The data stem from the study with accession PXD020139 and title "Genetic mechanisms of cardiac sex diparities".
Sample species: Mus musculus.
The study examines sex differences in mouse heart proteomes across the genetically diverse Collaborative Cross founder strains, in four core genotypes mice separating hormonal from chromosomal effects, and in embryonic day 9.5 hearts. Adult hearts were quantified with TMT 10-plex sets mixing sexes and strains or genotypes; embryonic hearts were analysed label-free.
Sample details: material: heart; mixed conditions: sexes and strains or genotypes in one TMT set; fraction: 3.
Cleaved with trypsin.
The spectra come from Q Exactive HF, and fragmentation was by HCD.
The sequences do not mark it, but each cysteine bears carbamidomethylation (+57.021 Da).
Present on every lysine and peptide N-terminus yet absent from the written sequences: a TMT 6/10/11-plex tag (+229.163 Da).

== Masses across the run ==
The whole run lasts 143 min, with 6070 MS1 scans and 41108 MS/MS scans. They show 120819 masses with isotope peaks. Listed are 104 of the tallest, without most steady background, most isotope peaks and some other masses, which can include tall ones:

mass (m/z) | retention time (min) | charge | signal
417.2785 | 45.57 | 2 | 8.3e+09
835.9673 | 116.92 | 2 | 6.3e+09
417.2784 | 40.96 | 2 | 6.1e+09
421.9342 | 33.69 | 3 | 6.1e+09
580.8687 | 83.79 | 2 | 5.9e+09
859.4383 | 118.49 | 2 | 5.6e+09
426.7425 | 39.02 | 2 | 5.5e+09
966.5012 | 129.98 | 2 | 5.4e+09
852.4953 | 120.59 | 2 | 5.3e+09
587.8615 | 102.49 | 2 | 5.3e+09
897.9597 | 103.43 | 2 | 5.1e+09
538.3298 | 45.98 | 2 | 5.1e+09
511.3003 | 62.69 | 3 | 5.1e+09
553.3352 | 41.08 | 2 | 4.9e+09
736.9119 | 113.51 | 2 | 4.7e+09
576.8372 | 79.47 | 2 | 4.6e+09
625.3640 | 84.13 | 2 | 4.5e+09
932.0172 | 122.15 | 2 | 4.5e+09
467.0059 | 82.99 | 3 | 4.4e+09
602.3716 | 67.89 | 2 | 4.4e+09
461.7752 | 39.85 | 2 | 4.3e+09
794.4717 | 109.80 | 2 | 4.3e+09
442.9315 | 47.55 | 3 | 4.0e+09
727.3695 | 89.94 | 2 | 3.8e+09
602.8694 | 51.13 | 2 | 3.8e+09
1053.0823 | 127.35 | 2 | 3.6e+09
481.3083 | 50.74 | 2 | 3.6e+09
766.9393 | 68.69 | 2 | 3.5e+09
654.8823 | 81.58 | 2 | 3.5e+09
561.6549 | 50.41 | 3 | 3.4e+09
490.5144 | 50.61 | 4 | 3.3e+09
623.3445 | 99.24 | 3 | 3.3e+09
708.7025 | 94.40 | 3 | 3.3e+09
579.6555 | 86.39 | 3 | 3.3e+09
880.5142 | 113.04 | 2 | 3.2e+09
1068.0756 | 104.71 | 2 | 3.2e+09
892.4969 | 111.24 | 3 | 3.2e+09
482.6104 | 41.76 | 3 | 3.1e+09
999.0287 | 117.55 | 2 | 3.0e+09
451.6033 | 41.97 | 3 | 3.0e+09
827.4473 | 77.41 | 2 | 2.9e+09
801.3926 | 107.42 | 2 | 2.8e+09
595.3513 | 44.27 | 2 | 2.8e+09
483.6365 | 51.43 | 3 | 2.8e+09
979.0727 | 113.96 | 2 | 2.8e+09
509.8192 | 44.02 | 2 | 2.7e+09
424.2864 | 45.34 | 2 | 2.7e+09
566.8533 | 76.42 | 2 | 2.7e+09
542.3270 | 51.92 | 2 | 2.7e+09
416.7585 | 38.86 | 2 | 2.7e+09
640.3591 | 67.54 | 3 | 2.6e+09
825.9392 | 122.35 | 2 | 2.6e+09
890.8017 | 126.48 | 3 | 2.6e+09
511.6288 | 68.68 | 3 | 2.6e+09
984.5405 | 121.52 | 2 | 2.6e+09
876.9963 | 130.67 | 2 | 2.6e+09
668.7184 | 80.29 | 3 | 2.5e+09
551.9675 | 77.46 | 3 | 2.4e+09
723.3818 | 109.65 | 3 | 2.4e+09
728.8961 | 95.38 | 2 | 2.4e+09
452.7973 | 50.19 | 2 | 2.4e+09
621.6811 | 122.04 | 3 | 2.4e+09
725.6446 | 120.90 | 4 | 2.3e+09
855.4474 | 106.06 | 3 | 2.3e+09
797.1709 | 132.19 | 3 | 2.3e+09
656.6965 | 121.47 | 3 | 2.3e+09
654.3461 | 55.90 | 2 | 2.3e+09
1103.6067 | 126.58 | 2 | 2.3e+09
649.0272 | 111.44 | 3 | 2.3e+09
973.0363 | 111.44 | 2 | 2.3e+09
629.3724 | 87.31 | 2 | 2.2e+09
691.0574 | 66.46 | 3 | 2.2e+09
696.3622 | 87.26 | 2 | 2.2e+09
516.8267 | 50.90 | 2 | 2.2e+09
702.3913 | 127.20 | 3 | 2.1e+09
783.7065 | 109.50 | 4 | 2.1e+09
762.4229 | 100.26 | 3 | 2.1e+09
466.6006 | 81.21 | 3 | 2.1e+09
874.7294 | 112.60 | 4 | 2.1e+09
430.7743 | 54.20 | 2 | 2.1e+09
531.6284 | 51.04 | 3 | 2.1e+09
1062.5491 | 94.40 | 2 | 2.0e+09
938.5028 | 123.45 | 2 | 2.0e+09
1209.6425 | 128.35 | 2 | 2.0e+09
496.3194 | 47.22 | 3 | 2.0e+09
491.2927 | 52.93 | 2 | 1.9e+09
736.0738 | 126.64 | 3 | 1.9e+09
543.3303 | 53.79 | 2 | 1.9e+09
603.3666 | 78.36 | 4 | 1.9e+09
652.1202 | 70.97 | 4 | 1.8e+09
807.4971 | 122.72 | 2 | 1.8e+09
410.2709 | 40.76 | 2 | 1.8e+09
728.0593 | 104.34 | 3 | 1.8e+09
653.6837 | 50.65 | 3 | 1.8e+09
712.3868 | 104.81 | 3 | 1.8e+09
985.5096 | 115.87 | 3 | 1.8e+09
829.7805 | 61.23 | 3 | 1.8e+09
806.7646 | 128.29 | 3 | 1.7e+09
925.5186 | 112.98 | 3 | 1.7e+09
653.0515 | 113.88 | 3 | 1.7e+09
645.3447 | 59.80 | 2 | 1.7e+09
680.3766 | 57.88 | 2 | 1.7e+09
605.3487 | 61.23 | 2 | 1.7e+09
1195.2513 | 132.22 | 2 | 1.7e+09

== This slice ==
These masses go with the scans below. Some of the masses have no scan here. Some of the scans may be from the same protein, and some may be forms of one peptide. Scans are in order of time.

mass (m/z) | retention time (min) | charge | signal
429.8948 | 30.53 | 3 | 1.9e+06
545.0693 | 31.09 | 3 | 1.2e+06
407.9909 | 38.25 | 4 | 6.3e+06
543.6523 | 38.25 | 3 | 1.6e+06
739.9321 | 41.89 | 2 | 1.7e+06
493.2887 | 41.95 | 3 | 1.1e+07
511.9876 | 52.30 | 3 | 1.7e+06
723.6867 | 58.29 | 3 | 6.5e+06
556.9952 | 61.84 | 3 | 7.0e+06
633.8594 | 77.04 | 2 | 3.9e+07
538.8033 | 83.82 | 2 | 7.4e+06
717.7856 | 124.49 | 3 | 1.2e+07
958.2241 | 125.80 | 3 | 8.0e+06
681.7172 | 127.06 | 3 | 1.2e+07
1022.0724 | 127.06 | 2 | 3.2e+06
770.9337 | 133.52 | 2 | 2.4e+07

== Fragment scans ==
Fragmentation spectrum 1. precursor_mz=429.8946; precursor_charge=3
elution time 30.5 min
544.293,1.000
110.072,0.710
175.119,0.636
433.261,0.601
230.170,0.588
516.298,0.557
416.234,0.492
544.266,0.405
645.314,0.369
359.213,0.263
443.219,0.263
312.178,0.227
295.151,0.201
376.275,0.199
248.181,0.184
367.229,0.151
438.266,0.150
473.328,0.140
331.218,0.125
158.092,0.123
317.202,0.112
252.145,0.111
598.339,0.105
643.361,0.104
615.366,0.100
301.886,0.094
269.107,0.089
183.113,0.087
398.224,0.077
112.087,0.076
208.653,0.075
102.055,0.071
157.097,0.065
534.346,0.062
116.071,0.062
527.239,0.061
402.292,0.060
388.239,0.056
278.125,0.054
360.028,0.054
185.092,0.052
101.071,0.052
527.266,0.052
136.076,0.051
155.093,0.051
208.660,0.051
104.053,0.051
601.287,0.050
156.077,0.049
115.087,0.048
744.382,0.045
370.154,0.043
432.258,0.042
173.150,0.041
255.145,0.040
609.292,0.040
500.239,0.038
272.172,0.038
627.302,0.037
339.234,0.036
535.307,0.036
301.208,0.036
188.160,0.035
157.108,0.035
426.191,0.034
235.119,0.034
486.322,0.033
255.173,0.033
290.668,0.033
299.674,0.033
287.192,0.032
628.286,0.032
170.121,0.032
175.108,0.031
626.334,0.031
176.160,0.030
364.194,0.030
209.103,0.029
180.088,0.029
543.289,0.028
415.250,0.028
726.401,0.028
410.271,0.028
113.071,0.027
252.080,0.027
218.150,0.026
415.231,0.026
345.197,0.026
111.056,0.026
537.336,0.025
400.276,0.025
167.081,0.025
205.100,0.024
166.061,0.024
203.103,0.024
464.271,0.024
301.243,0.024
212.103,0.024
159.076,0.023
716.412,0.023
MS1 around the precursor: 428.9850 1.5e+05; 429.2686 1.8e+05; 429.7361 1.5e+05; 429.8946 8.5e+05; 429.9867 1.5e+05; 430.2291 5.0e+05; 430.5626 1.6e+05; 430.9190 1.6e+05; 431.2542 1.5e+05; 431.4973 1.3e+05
Plausible peptides:
- EGQVTTMHR, probability 99%
Assigned peaks:
544.293	b3
110.072	Imm-H
175.119	y1
230.170	whole tag
516.298	a3
416.234	b2
544.266	y4
645.314	y5
359.213	b1
443.219	y3
312.178	y2
295.151	y2-NH3
331.218	a1
158.092	y1-NH3
643.361	b4
615.366	a4
269.107	internal MH
398.224	b2-H2O
112.087	Imm-R-NH3
102.055	Imm-E
527.239	y4-NH3
388.239	a2
185.092	internal TT-H2O
101.071	Imm-Q
527.266	b3-NH3
104.053	Imm-M
744.382	y6
370.154	internal TMH
627.302	y5-H2O
157.108	y1-H2O
426.191	y3-NH3
628.286	y5-NH3
175.108	internal TT-CO
626.334	b4-NH3
726.401	b5-H2O
203.103	internal TT

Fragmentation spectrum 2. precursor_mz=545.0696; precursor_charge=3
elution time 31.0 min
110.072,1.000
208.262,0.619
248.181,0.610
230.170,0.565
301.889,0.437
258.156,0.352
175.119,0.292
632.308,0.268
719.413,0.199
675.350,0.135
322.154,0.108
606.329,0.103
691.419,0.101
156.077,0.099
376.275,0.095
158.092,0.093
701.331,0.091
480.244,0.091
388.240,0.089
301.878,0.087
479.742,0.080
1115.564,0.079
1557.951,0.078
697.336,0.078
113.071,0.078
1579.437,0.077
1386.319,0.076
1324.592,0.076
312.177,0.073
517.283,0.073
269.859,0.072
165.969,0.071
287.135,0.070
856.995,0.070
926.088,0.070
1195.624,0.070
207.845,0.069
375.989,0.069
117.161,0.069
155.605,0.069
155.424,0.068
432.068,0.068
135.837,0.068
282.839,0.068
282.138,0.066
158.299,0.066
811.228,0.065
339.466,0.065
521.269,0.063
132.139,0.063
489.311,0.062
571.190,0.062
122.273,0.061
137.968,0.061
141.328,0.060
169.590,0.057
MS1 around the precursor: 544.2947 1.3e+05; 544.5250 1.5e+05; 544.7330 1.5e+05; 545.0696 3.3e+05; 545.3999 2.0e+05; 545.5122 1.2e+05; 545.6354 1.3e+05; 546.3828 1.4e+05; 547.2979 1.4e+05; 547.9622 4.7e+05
Plausible peptides: not identified

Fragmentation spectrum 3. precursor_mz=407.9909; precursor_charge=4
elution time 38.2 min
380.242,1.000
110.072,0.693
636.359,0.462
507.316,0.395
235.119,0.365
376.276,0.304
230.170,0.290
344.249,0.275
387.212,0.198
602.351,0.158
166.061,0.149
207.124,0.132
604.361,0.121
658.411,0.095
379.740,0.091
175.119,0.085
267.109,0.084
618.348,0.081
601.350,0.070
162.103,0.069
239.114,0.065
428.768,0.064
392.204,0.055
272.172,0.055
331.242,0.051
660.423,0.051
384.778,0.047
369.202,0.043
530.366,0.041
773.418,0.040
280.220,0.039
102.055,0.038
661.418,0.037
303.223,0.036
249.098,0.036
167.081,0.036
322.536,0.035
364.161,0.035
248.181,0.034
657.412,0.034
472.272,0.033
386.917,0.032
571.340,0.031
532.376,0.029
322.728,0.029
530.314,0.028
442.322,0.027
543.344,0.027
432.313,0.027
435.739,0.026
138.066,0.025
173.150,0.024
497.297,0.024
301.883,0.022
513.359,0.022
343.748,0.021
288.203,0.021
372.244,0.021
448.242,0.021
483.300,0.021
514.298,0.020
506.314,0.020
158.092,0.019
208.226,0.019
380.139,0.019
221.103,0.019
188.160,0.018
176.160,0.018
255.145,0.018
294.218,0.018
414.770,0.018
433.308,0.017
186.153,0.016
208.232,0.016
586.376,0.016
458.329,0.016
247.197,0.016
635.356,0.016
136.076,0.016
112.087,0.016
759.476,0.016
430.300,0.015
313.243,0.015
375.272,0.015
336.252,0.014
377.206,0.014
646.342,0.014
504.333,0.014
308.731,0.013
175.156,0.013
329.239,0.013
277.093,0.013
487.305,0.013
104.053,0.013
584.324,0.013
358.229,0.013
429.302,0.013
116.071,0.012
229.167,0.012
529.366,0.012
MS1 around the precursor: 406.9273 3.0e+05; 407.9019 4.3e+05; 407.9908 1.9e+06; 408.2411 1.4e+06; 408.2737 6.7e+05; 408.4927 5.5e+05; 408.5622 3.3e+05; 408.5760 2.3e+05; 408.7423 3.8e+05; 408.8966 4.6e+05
Plausible peptides:
- KGDPHEMK, probability 99%
Assigned peaks:
380.242	b3++
110.072	Imm-H
636.359	y3
507.316	y2
235.119	internal PH
376.276	y1
230.170	whole tag
387.212	y4++
207.124	internal PH-CO
267.109	internal HE
618.348	y3-H2O
239.114	internal HE-CO
428.768	b4++
773.418	y4
102.055	Imm-E
249.098	internal HE-H2O
364.161	internal PHE
322.728	b2++
435.739	y5++
497.297	b5++
294.218	b1++
759.476	b3
104.053	Imm-M

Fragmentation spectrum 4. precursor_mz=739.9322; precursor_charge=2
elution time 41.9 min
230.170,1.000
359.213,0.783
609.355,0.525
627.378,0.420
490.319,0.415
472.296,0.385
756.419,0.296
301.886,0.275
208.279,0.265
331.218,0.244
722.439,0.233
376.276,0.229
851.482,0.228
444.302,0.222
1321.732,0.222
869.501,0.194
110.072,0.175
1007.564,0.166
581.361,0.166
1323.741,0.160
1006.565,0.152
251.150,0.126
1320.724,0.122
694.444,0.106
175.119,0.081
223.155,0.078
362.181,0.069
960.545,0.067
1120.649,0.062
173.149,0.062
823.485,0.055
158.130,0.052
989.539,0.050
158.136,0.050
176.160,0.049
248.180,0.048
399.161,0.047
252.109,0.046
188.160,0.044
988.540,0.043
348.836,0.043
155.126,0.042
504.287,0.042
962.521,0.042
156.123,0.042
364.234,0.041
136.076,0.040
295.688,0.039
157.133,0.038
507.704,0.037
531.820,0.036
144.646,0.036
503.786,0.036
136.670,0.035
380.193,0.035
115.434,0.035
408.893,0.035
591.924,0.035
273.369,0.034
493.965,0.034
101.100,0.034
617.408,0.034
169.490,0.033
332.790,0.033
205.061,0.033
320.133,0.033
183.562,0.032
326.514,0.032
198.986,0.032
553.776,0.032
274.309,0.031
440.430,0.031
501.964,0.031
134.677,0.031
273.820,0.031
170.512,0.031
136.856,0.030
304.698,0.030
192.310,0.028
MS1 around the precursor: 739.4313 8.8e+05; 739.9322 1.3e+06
Plausible peptides:
- EIHLEHNK at M+1, probability 99%
Assigned peaks:
230.170	whole tag
359.213	b1
609.355	b3
627.378	y3
490.319	y2
472.296	b2
756.419	y4
331.218	a1
722.439	b4
376.276	y1
851.482	b5
444.302	a2
869.501	y5
110.072	Imm-H
1007.564	y6 13C
581.361	a3
1006.565	y6
251.150	internal IH
694.444	a4
223.155	internal IH-CO
362.181	internal HLE-H2O
960.545	a6
823.485	a5
989.539	y6-NH3
252.109	internal HN
988.540	b6
504.287	y6++ 13C
364.234	internal IHL
503.786	y6++
380.193	internal HLE

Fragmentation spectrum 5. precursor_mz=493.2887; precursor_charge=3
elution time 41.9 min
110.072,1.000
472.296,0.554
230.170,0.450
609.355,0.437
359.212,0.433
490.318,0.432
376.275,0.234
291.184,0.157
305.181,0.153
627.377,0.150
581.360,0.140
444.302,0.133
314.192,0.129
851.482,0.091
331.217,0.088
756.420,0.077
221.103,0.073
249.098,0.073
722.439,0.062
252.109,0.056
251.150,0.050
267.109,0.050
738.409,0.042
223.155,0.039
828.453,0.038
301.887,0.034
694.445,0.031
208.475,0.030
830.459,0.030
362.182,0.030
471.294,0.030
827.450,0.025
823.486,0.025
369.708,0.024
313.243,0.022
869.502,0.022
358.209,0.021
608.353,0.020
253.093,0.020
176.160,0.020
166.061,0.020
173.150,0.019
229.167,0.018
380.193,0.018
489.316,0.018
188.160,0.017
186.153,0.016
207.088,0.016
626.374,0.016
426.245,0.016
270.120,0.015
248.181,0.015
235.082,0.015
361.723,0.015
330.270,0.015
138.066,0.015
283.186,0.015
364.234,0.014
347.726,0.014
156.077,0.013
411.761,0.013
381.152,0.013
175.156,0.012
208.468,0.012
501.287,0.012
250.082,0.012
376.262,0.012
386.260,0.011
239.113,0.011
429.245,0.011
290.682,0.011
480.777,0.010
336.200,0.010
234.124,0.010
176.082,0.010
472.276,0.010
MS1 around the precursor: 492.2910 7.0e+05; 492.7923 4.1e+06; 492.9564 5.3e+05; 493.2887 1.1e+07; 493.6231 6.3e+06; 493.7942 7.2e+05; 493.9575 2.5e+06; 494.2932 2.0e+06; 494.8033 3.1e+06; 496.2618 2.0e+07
Plausible peptides:
- EIHLEHNK, probability 99%
Assigned peaks:
110.072	Imm-H
472.296	b2
230.170	whole tag
609.355	b3
359.212	b1
490.318	y2
376.275	y1
305.181	b3++
627.377	y3
581.360	a3
444.302	a2
314.192	y3++
851.482	b5
331.217	a1
756.420	y4
249.098	internal EH-H2O
722.439	b4
252.109	internal HN
251.150	internal IH
267.109	internal EH
738.409	y4-H2O
223.155	internal IH-CO
694.445	a4
362.182	internal HLE-H2O
823.486	a5
369.708	y4-H2O++
869.502	y5
380.193	internal HLE
426.245	b5++
361.723	b4++
364.234	internal IHL
381.152	internal EHN
239.113	internal EH-CO

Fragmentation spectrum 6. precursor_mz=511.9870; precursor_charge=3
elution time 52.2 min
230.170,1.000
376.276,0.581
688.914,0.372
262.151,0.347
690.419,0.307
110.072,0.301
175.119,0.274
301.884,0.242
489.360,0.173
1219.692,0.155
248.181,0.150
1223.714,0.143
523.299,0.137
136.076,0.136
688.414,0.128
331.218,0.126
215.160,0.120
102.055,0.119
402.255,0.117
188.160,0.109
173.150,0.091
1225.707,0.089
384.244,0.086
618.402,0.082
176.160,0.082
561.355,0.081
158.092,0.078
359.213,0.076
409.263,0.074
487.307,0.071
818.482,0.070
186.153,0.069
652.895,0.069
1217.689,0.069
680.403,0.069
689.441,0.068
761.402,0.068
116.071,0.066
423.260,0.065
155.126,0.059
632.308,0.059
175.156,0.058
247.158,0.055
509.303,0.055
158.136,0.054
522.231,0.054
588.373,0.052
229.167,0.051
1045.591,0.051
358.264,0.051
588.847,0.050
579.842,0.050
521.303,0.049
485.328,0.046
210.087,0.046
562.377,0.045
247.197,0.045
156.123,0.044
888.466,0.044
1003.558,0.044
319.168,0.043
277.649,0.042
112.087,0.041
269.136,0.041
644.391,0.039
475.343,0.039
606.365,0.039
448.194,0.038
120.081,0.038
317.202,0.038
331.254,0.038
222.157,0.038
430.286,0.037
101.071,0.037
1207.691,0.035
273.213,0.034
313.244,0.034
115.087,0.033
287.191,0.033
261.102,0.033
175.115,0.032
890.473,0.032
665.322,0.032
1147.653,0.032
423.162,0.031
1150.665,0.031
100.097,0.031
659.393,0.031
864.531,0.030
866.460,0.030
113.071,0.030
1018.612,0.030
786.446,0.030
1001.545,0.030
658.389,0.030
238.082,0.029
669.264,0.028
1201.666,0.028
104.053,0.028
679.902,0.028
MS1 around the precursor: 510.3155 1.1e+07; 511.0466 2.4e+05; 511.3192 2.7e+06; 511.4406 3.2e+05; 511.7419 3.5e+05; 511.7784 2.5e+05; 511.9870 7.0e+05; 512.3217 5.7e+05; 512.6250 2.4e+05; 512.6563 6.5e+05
Plausible peptides:
- EKEAELK, probability 99%
Assigned peaks:
230.170	whole tag
376.276	y1
489.360	y2
523.299	b5++
331.218	a1
102.055	Imm-E
618.402	y3
359.213	b1
818.482	y5
689.441	y4
423.260	b3++
588.373	y6++
1045.591	b5
358.264	y1-H2O
579.842	b6++

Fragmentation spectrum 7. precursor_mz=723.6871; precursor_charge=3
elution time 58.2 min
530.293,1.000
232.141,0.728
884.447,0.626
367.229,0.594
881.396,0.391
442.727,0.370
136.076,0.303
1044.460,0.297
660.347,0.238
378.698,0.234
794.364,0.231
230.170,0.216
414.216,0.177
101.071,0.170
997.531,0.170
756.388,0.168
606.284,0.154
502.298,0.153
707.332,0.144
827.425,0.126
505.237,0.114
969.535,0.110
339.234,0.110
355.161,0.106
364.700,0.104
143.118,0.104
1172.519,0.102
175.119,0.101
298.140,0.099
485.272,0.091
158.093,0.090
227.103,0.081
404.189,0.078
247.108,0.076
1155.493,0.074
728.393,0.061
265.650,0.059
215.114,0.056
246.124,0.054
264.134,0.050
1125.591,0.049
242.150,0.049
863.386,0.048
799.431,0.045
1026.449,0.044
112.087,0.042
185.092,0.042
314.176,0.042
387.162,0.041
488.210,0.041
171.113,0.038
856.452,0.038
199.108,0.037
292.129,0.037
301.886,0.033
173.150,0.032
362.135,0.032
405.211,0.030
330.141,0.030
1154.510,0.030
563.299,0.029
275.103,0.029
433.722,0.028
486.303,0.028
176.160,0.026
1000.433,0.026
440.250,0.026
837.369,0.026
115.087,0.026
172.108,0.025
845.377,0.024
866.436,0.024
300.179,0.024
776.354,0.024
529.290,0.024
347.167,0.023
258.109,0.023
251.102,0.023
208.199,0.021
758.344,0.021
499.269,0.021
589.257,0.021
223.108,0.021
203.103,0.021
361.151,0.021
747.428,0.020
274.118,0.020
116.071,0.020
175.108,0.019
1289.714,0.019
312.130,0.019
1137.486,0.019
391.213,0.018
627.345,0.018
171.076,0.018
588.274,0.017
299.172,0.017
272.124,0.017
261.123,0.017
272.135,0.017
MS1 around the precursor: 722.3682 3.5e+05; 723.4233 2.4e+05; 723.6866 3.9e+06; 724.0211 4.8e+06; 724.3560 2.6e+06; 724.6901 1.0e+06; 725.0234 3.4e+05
Plausible peptides:
- HYPEAGIQYSSTTTGDGR, probability 99%
Assigned peaks:
530.293	b2
232.141	y2
884.447	b6
367.229	b1
881.396	y9
442.727	b6++
136.076	Imm-Y
1044.460	y10
378.698	b4++
794.364	y8
230.170	whole tag
414.216	b5++
101.071	Imm-Q
997.531	b7
756.388	b4
606.284	y6
502.298	a2
707.332	y7
827.425	b5
505.237	y5
969.535	a7
339.234	a1
355.161	internal PEAG
143.118	internal GI-CO
1172.519	y11
175.119	y1
298.140	internal PEA
158.093	y1-NH3
227.103	internal PE
404.189	y4
1155.493	y11-NH3
728.393	a4
265.650	b2++
215.114	y2-NH3
264.134	internal QY-CO
1125.591	b8
242.150	internal IQ
863.386	y9-H2O
799.431	a5
1026.449	y10-H2O
112.087	Imm-R-NH3
185.092	internal TT-H2O
314.176	b3++
387.162	y4-NH3
488.210	y5-NH3
171.113	internal GI
856.452	a6
199.108	internal PE-CO
292.129	internal QY
405.211	b5-H2O++
330.141	y3-NH3
1154.510	y11-H2O
563.299	b8++
433.722	b6-H2O++
866.436	b6-H2O
776.354	y8-H2O
347.167	y3
258.109	internal EAG
251.102	internal YS
499.269	b7++
589.257	y6-NH3
223.108	internal YS-CO
203.103	internal TT
175.108	internal TT-CO
627.345	b3
588.274	y6-H2O
299.172	internal GIQ
261.123	internal YP

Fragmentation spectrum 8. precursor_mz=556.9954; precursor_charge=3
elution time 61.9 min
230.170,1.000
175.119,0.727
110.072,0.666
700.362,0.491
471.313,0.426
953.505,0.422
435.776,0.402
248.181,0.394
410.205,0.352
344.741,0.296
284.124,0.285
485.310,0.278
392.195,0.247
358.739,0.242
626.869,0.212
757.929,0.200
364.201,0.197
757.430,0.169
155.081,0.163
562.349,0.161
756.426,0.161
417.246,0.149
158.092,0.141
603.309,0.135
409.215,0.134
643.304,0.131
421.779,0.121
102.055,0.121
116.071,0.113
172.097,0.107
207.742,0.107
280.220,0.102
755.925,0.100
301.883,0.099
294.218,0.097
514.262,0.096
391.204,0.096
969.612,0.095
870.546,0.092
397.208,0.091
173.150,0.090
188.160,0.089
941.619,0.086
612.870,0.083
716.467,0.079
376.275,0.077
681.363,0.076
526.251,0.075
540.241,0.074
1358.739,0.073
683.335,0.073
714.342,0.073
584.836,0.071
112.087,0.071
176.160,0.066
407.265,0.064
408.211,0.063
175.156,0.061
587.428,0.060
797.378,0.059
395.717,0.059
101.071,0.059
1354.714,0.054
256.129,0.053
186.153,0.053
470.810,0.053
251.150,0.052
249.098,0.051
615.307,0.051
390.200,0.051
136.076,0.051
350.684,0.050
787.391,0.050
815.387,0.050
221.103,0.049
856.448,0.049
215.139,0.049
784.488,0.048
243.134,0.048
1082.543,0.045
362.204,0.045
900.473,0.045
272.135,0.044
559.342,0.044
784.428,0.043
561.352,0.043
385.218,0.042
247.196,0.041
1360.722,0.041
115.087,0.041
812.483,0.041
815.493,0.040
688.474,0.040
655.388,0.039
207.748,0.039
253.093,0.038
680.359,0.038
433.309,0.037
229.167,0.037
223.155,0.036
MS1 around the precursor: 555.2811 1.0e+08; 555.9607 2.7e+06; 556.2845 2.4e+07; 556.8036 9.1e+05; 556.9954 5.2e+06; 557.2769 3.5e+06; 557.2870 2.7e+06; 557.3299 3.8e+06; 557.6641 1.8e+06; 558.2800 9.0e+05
Plausible peptides:
- KEPGVPGELER, probability 99%
Assigned peaks:
230.170	whole tag
175.119	y1
700.362	y6
953.505	y9
435.776	b4++
284.124	internal EPG
485.310	b5++
358.739	b2++
626.869	b8++
562.349	b7++
417.246	y3
158.092	y1-NH3
603.309	y5
102.055	Imm-E
294.218	b1++
969.612	b5
870.546	b4
397.208	internal PGEL
941.619	a5
716.467	b2
526.251	internal PGELE
683.335	y6-NH3
112.087	Imm-R-NH3
407.265	b3++
587.428	b1
350.684	y6++
856.448	y8
1082.543	y10
688.474	a2

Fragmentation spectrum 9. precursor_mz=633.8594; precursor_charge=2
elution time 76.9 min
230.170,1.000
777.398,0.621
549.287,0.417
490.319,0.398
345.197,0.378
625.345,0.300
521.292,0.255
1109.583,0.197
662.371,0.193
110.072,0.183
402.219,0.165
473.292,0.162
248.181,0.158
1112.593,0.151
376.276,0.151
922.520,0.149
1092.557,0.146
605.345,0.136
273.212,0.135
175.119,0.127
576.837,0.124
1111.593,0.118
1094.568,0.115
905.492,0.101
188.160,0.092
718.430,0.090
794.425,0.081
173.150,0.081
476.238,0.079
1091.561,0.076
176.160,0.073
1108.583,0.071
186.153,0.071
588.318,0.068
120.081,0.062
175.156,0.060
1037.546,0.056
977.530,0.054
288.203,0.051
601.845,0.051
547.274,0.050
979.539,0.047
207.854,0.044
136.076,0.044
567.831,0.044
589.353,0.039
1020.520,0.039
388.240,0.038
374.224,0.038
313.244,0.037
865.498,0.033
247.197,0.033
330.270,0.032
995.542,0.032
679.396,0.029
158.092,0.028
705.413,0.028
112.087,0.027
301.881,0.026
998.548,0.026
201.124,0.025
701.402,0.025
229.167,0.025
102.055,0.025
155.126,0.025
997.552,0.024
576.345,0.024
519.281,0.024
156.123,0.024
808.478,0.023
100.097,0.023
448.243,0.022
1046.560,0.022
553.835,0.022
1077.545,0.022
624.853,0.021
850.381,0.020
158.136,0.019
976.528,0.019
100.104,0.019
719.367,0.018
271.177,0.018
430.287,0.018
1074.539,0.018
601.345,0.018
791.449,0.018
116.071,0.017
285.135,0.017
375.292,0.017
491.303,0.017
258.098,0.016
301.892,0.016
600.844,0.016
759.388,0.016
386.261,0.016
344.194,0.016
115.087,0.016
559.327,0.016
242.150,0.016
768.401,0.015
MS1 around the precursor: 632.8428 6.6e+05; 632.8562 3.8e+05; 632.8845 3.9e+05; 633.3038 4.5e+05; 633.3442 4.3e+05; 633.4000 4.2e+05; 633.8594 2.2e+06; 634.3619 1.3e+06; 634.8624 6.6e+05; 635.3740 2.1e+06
Plausible peptides:
- DGFLDNK, probability 75%
- none of these, probability 25%
Assigned peaks:
230.170	whole tag
777.398	b5
549.287	b3
490.319	y2
345.197	b1
625.345	prec-NH3++
521.292	a3
662.371	b4
402.219	b2
473.292	y2-NH3
376.276	y1
922.520	y6
605.345	y3
905.492	y6-NH3
718.430	y4
588.318	y3-NH3
120.081	Imm-F
374.224	a2
865.498	y5
701.402	y4-NH3
624.853	prec-H2O++
759.388	b5-H2O

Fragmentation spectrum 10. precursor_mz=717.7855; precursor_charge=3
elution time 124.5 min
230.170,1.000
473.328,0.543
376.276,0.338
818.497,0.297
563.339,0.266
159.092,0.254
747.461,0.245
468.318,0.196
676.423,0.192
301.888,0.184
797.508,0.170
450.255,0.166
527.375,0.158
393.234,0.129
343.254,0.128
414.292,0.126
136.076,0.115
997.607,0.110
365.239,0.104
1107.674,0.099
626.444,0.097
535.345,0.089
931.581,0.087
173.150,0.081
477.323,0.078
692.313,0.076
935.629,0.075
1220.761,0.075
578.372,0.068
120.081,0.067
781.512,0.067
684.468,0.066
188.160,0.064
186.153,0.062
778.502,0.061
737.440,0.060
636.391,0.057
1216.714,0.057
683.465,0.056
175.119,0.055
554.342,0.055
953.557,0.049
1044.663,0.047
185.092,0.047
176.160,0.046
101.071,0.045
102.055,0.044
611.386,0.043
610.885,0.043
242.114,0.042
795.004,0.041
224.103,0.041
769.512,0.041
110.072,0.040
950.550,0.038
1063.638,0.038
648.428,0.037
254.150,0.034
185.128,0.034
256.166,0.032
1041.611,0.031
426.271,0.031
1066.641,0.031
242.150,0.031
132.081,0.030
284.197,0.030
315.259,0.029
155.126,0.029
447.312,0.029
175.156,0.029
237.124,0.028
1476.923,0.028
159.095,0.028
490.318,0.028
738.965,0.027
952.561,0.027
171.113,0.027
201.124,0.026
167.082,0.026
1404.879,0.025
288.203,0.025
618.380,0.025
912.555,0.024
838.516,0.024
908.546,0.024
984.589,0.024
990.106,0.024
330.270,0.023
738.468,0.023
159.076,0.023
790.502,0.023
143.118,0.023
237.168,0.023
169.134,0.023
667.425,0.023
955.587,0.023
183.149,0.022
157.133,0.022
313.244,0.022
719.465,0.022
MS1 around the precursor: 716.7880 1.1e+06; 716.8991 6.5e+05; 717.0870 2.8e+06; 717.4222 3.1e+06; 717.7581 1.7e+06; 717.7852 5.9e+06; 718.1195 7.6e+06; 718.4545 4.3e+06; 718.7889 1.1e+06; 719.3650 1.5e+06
Plausible peptides:
- YGLLAAILGDKTTK, probability 99%
Assigned peaks:
230.170	whole tag
376.276	y1
818.497	b6
563.339	b3
747.461	b5
468.318	y4++
676.423	b4
450.255	b2
393.234	b1
136.076	Imm-Y
365.239	a1
1107.674	y6
535.345	a3
931.581	b7
477.323	y2
935.629	y4
1220.761	y7
578.372	y3
1216.714	b10
554.342	y6++
1044.663	b8
611.386	y7++ 13C
610.885	y7++
795.004	y11++
648.428	a4
256.166	internal LAA
284.197	internal GLL
738.965	y10++ 13C
1404.879	y9
738.468	y10++
790.502	a6
667.425	y8++
719.465	a5

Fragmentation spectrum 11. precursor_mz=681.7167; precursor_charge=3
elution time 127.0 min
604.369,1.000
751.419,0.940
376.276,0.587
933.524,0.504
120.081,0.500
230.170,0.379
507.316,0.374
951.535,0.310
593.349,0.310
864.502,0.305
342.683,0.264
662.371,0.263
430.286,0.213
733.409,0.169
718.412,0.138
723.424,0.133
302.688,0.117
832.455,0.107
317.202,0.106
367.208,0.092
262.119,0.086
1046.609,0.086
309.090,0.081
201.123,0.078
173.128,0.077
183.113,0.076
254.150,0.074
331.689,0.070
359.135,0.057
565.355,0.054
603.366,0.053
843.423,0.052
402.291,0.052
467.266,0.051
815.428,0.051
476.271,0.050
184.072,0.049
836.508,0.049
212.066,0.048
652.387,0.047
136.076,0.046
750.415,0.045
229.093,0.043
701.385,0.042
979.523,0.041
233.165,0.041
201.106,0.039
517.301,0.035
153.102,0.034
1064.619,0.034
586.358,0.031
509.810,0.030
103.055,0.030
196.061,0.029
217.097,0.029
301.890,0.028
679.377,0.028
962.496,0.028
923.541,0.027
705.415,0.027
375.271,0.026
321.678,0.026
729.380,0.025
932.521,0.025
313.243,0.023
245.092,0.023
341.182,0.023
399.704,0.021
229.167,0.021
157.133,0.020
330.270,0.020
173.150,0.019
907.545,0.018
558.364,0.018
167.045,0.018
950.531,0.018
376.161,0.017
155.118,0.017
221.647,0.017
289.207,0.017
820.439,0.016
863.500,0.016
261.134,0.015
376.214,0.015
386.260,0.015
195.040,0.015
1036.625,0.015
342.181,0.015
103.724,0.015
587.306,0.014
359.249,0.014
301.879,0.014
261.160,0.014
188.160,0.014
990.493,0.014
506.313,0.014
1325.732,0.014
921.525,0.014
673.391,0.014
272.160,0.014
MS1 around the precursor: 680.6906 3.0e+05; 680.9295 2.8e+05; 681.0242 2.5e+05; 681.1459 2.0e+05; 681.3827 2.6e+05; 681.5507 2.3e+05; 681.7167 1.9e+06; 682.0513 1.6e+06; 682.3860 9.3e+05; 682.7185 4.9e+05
Plausible peptides:
- SLYSAISLFNNPMK, probability 99%
Assigned peaks:
604.369	y3
751.419	b5
376.276	y1
933.524	b7-H2O
120.081	Imm-F
230.170	whole tag
507.316	y2
951.535	b7
593.349	b3
864.502	b6
662.371	b4-H2O
430.286	b2
733.409	b5-H2O
718.412	y4
723.424	a5
302.688	y3++
832.455	y5
317.202	b1
262.119	internal FN
1046.609	b8-H2O
201.123	internal IS
173.128	internal IS-CO
183.113	internal IS-H2O
254.150	internal SAI-H2O
565.355	a3
402.291	a2
815.428	y5-NH3
836.508	a6
136.076	Imm-Y
229.093	internal NN
701.385	y4-NH3
979.523	y6
233.165	internal LF-CO
1064.619	b8
586.358	y3-H2O
962.496	y6-NH3
923.541	a7
376.161	internal FNN
289.207	a1
1036.625	a8
359.249	y1-NH3
261.160	internal LF
1325.732	b10
272.160	internal SAI

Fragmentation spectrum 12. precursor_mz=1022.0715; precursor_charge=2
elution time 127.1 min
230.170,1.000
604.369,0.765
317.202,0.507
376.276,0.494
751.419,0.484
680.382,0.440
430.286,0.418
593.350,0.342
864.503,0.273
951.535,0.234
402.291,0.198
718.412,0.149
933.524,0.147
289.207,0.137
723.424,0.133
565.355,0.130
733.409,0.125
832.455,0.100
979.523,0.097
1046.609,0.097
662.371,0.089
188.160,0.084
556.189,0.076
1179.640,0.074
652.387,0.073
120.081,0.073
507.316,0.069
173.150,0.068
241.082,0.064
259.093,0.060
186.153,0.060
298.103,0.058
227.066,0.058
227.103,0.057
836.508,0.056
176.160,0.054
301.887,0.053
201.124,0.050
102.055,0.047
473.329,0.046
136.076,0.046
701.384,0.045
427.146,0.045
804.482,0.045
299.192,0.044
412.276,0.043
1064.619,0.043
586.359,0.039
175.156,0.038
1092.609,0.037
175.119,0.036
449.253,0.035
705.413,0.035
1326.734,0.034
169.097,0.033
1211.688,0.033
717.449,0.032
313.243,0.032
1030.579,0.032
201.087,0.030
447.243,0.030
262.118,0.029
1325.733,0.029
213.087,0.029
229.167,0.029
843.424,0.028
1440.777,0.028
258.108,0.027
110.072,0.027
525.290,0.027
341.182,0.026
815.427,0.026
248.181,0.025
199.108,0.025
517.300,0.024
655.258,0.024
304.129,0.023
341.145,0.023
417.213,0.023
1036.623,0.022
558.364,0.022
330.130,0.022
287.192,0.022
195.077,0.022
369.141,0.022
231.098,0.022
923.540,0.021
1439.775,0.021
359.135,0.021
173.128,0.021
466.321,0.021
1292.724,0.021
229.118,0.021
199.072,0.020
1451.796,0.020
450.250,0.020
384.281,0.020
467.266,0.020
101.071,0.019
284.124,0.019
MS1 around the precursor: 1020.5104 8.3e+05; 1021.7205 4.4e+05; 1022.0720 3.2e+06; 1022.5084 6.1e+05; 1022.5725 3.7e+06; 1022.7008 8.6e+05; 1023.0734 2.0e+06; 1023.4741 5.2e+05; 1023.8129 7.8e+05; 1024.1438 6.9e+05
Same neutral mass as scan 11, at another charge and at about the same time. The peaks in common include that scan's b8, b10, y1, y2, y3, y4, y5 and y6.
Plausible peptides:
- SLYSAISLFNNPMK, probability 99%
Assigned peaks:
230.170	whole tag
604.369	y3
317.202	b1
376.276	y1
751.419	b5
680.382	b4
430.286	b2
593.350	b3
864.503	b6
951.535	b7
402.291	a2
718.412	y4
933.524	b7-H2O
289.207	a1
723.424	a5
565.355	a3
733.409	b5-H2O
832.455	y5
979.523	y6
1046.609	b8-H2O
662.371	b4-H2O
1179.640	y8
652.387	a4
120.081	Imm-F
507.316	y2
836.508	a6
201.124	internal IS
136.076	Imm-Y
701.384	y4-NH3
412.276	b2-H2O
1064.619	b8
586.359	y3-H2O
1092.609	y7
1326.734	b10 13C
1211.688	b9
262.118	internal FN
1325.733	b10
1440.777	b11 13C
815.427	y5-NH3
1036.623	a8
923.540	a7
1439.775	b11
173.128	internal IS-CO
1292.724	y9

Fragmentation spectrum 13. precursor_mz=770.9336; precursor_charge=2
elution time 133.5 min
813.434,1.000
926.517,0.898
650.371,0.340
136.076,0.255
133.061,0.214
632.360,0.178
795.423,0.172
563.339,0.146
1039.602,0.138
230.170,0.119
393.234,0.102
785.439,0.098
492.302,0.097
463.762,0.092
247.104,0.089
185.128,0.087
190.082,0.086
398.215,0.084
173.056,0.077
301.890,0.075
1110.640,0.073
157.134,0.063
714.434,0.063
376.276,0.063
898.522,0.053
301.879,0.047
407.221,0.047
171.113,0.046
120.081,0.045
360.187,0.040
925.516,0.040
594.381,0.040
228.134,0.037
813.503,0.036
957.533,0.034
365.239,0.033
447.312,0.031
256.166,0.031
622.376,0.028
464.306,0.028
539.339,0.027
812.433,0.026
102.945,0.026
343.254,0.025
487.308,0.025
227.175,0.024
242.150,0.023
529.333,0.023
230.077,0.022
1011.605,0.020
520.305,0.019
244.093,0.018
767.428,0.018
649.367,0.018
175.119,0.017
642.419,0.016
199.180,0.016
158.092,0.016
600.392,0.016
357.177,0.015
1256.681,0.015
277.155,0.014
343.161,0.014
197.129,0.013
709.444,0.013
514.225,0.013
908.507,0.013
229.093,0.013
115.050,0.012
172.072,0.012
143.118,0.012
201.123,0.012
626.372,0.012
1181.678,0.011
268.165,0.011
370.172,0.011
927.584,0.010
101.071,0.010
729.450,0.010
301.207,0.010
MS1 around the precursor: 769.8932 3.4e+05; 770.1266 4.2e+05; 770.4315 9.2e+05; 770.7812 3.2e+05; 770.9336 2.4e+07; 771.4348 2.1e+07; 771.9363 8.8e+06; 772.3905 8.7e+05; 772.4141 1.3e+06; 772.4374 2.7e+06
Plausible peptides:
- YVASYLLAALGGN, probability 99%
Assigned peaks:
813.434	b5
926.517	b6
650.371	b4
136.076	Imm-Y
133.061	y1
632.360	b4-H2O
795.423	b5-H2O
563.339	b3
1039.602	b7
230.170	whole tag
393.234	b1
785.439	a5
492.302	b2
247.104	y3
185.128	internal LA
190.082	y2
173.056	y2-NH3
1110.640	b8
157.134	internal LA-CO
898.522	a6
171.113	internal VA
360.187	y4
228.134	internal LGG
365.239	a1
256.166	internal LAA
622.376	a4
464.306	a2
227.175	internal LL
242.150	internal ALG
230.077	y3-NH3
1011.605	a7
199.180	internal LL-CO
277.155	internal YL
343.161	y4-NH3
908.507	b6-H2O
229.093	y3-H2O
115.050	y1-H2O
172.072	y2-H2O
143.118	internal VA-CO
1181.678	b9

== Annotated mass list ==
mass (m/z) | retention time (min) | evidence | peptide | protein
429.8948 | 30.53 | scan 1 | EGQVTTMHR | Supv3l1
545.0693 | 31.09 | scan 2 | unassigned | -
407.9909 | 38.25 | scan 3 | KGDPHEMK | Ndufa10
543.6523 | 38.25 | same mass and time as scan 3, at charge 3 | KGDPHEMK | Ndufa10
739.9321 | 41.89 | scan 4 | EIHLEHNK at M+1 | Aspn
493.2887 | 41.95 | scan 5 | EIHLEHNK | Aspn
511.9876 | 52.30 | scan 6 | EKEAELK | Septin11 (or a close relative)
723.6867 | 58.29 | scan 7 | HYPEAGIQYSSTTTGDGR | Ndufa10
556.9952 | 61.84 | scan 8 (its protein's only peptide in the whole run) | KEPGVPGELER | Myh14 (or a close relative) (rests on one peptide)
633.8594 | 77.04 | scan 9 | DGFLDNK (uncertain) | -
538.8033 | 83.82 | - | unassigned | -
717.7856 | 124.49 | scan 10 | YGLLAAILGDKTTK | Ndufa10
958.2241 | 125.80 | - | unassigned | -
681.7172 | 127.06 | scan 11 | SLYSAISLFNNPMK | Aspn
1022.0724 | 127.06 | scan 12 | SLYSAISLFNNPMK | Aspn
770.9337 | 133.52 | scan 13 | YVASYLLAALGGN | Rplp2

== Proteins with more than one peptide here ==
- Scans 3, 7 and 10: 3 peptides of NADH dehydrogenase [ubiquinone] 1 alpha subcomplex subunit 10, mitochondrial (Ndufa10, Q99LC3). These scans cover residues 38-51, 85-102 and 221-228 of its 355 residues.
- Scans 4, 5, 11 and 12: 2 peptides of Asporin (Aspn, Q99MQ4). These scans cover residues 286-293 and 335-348 of its 373 residues.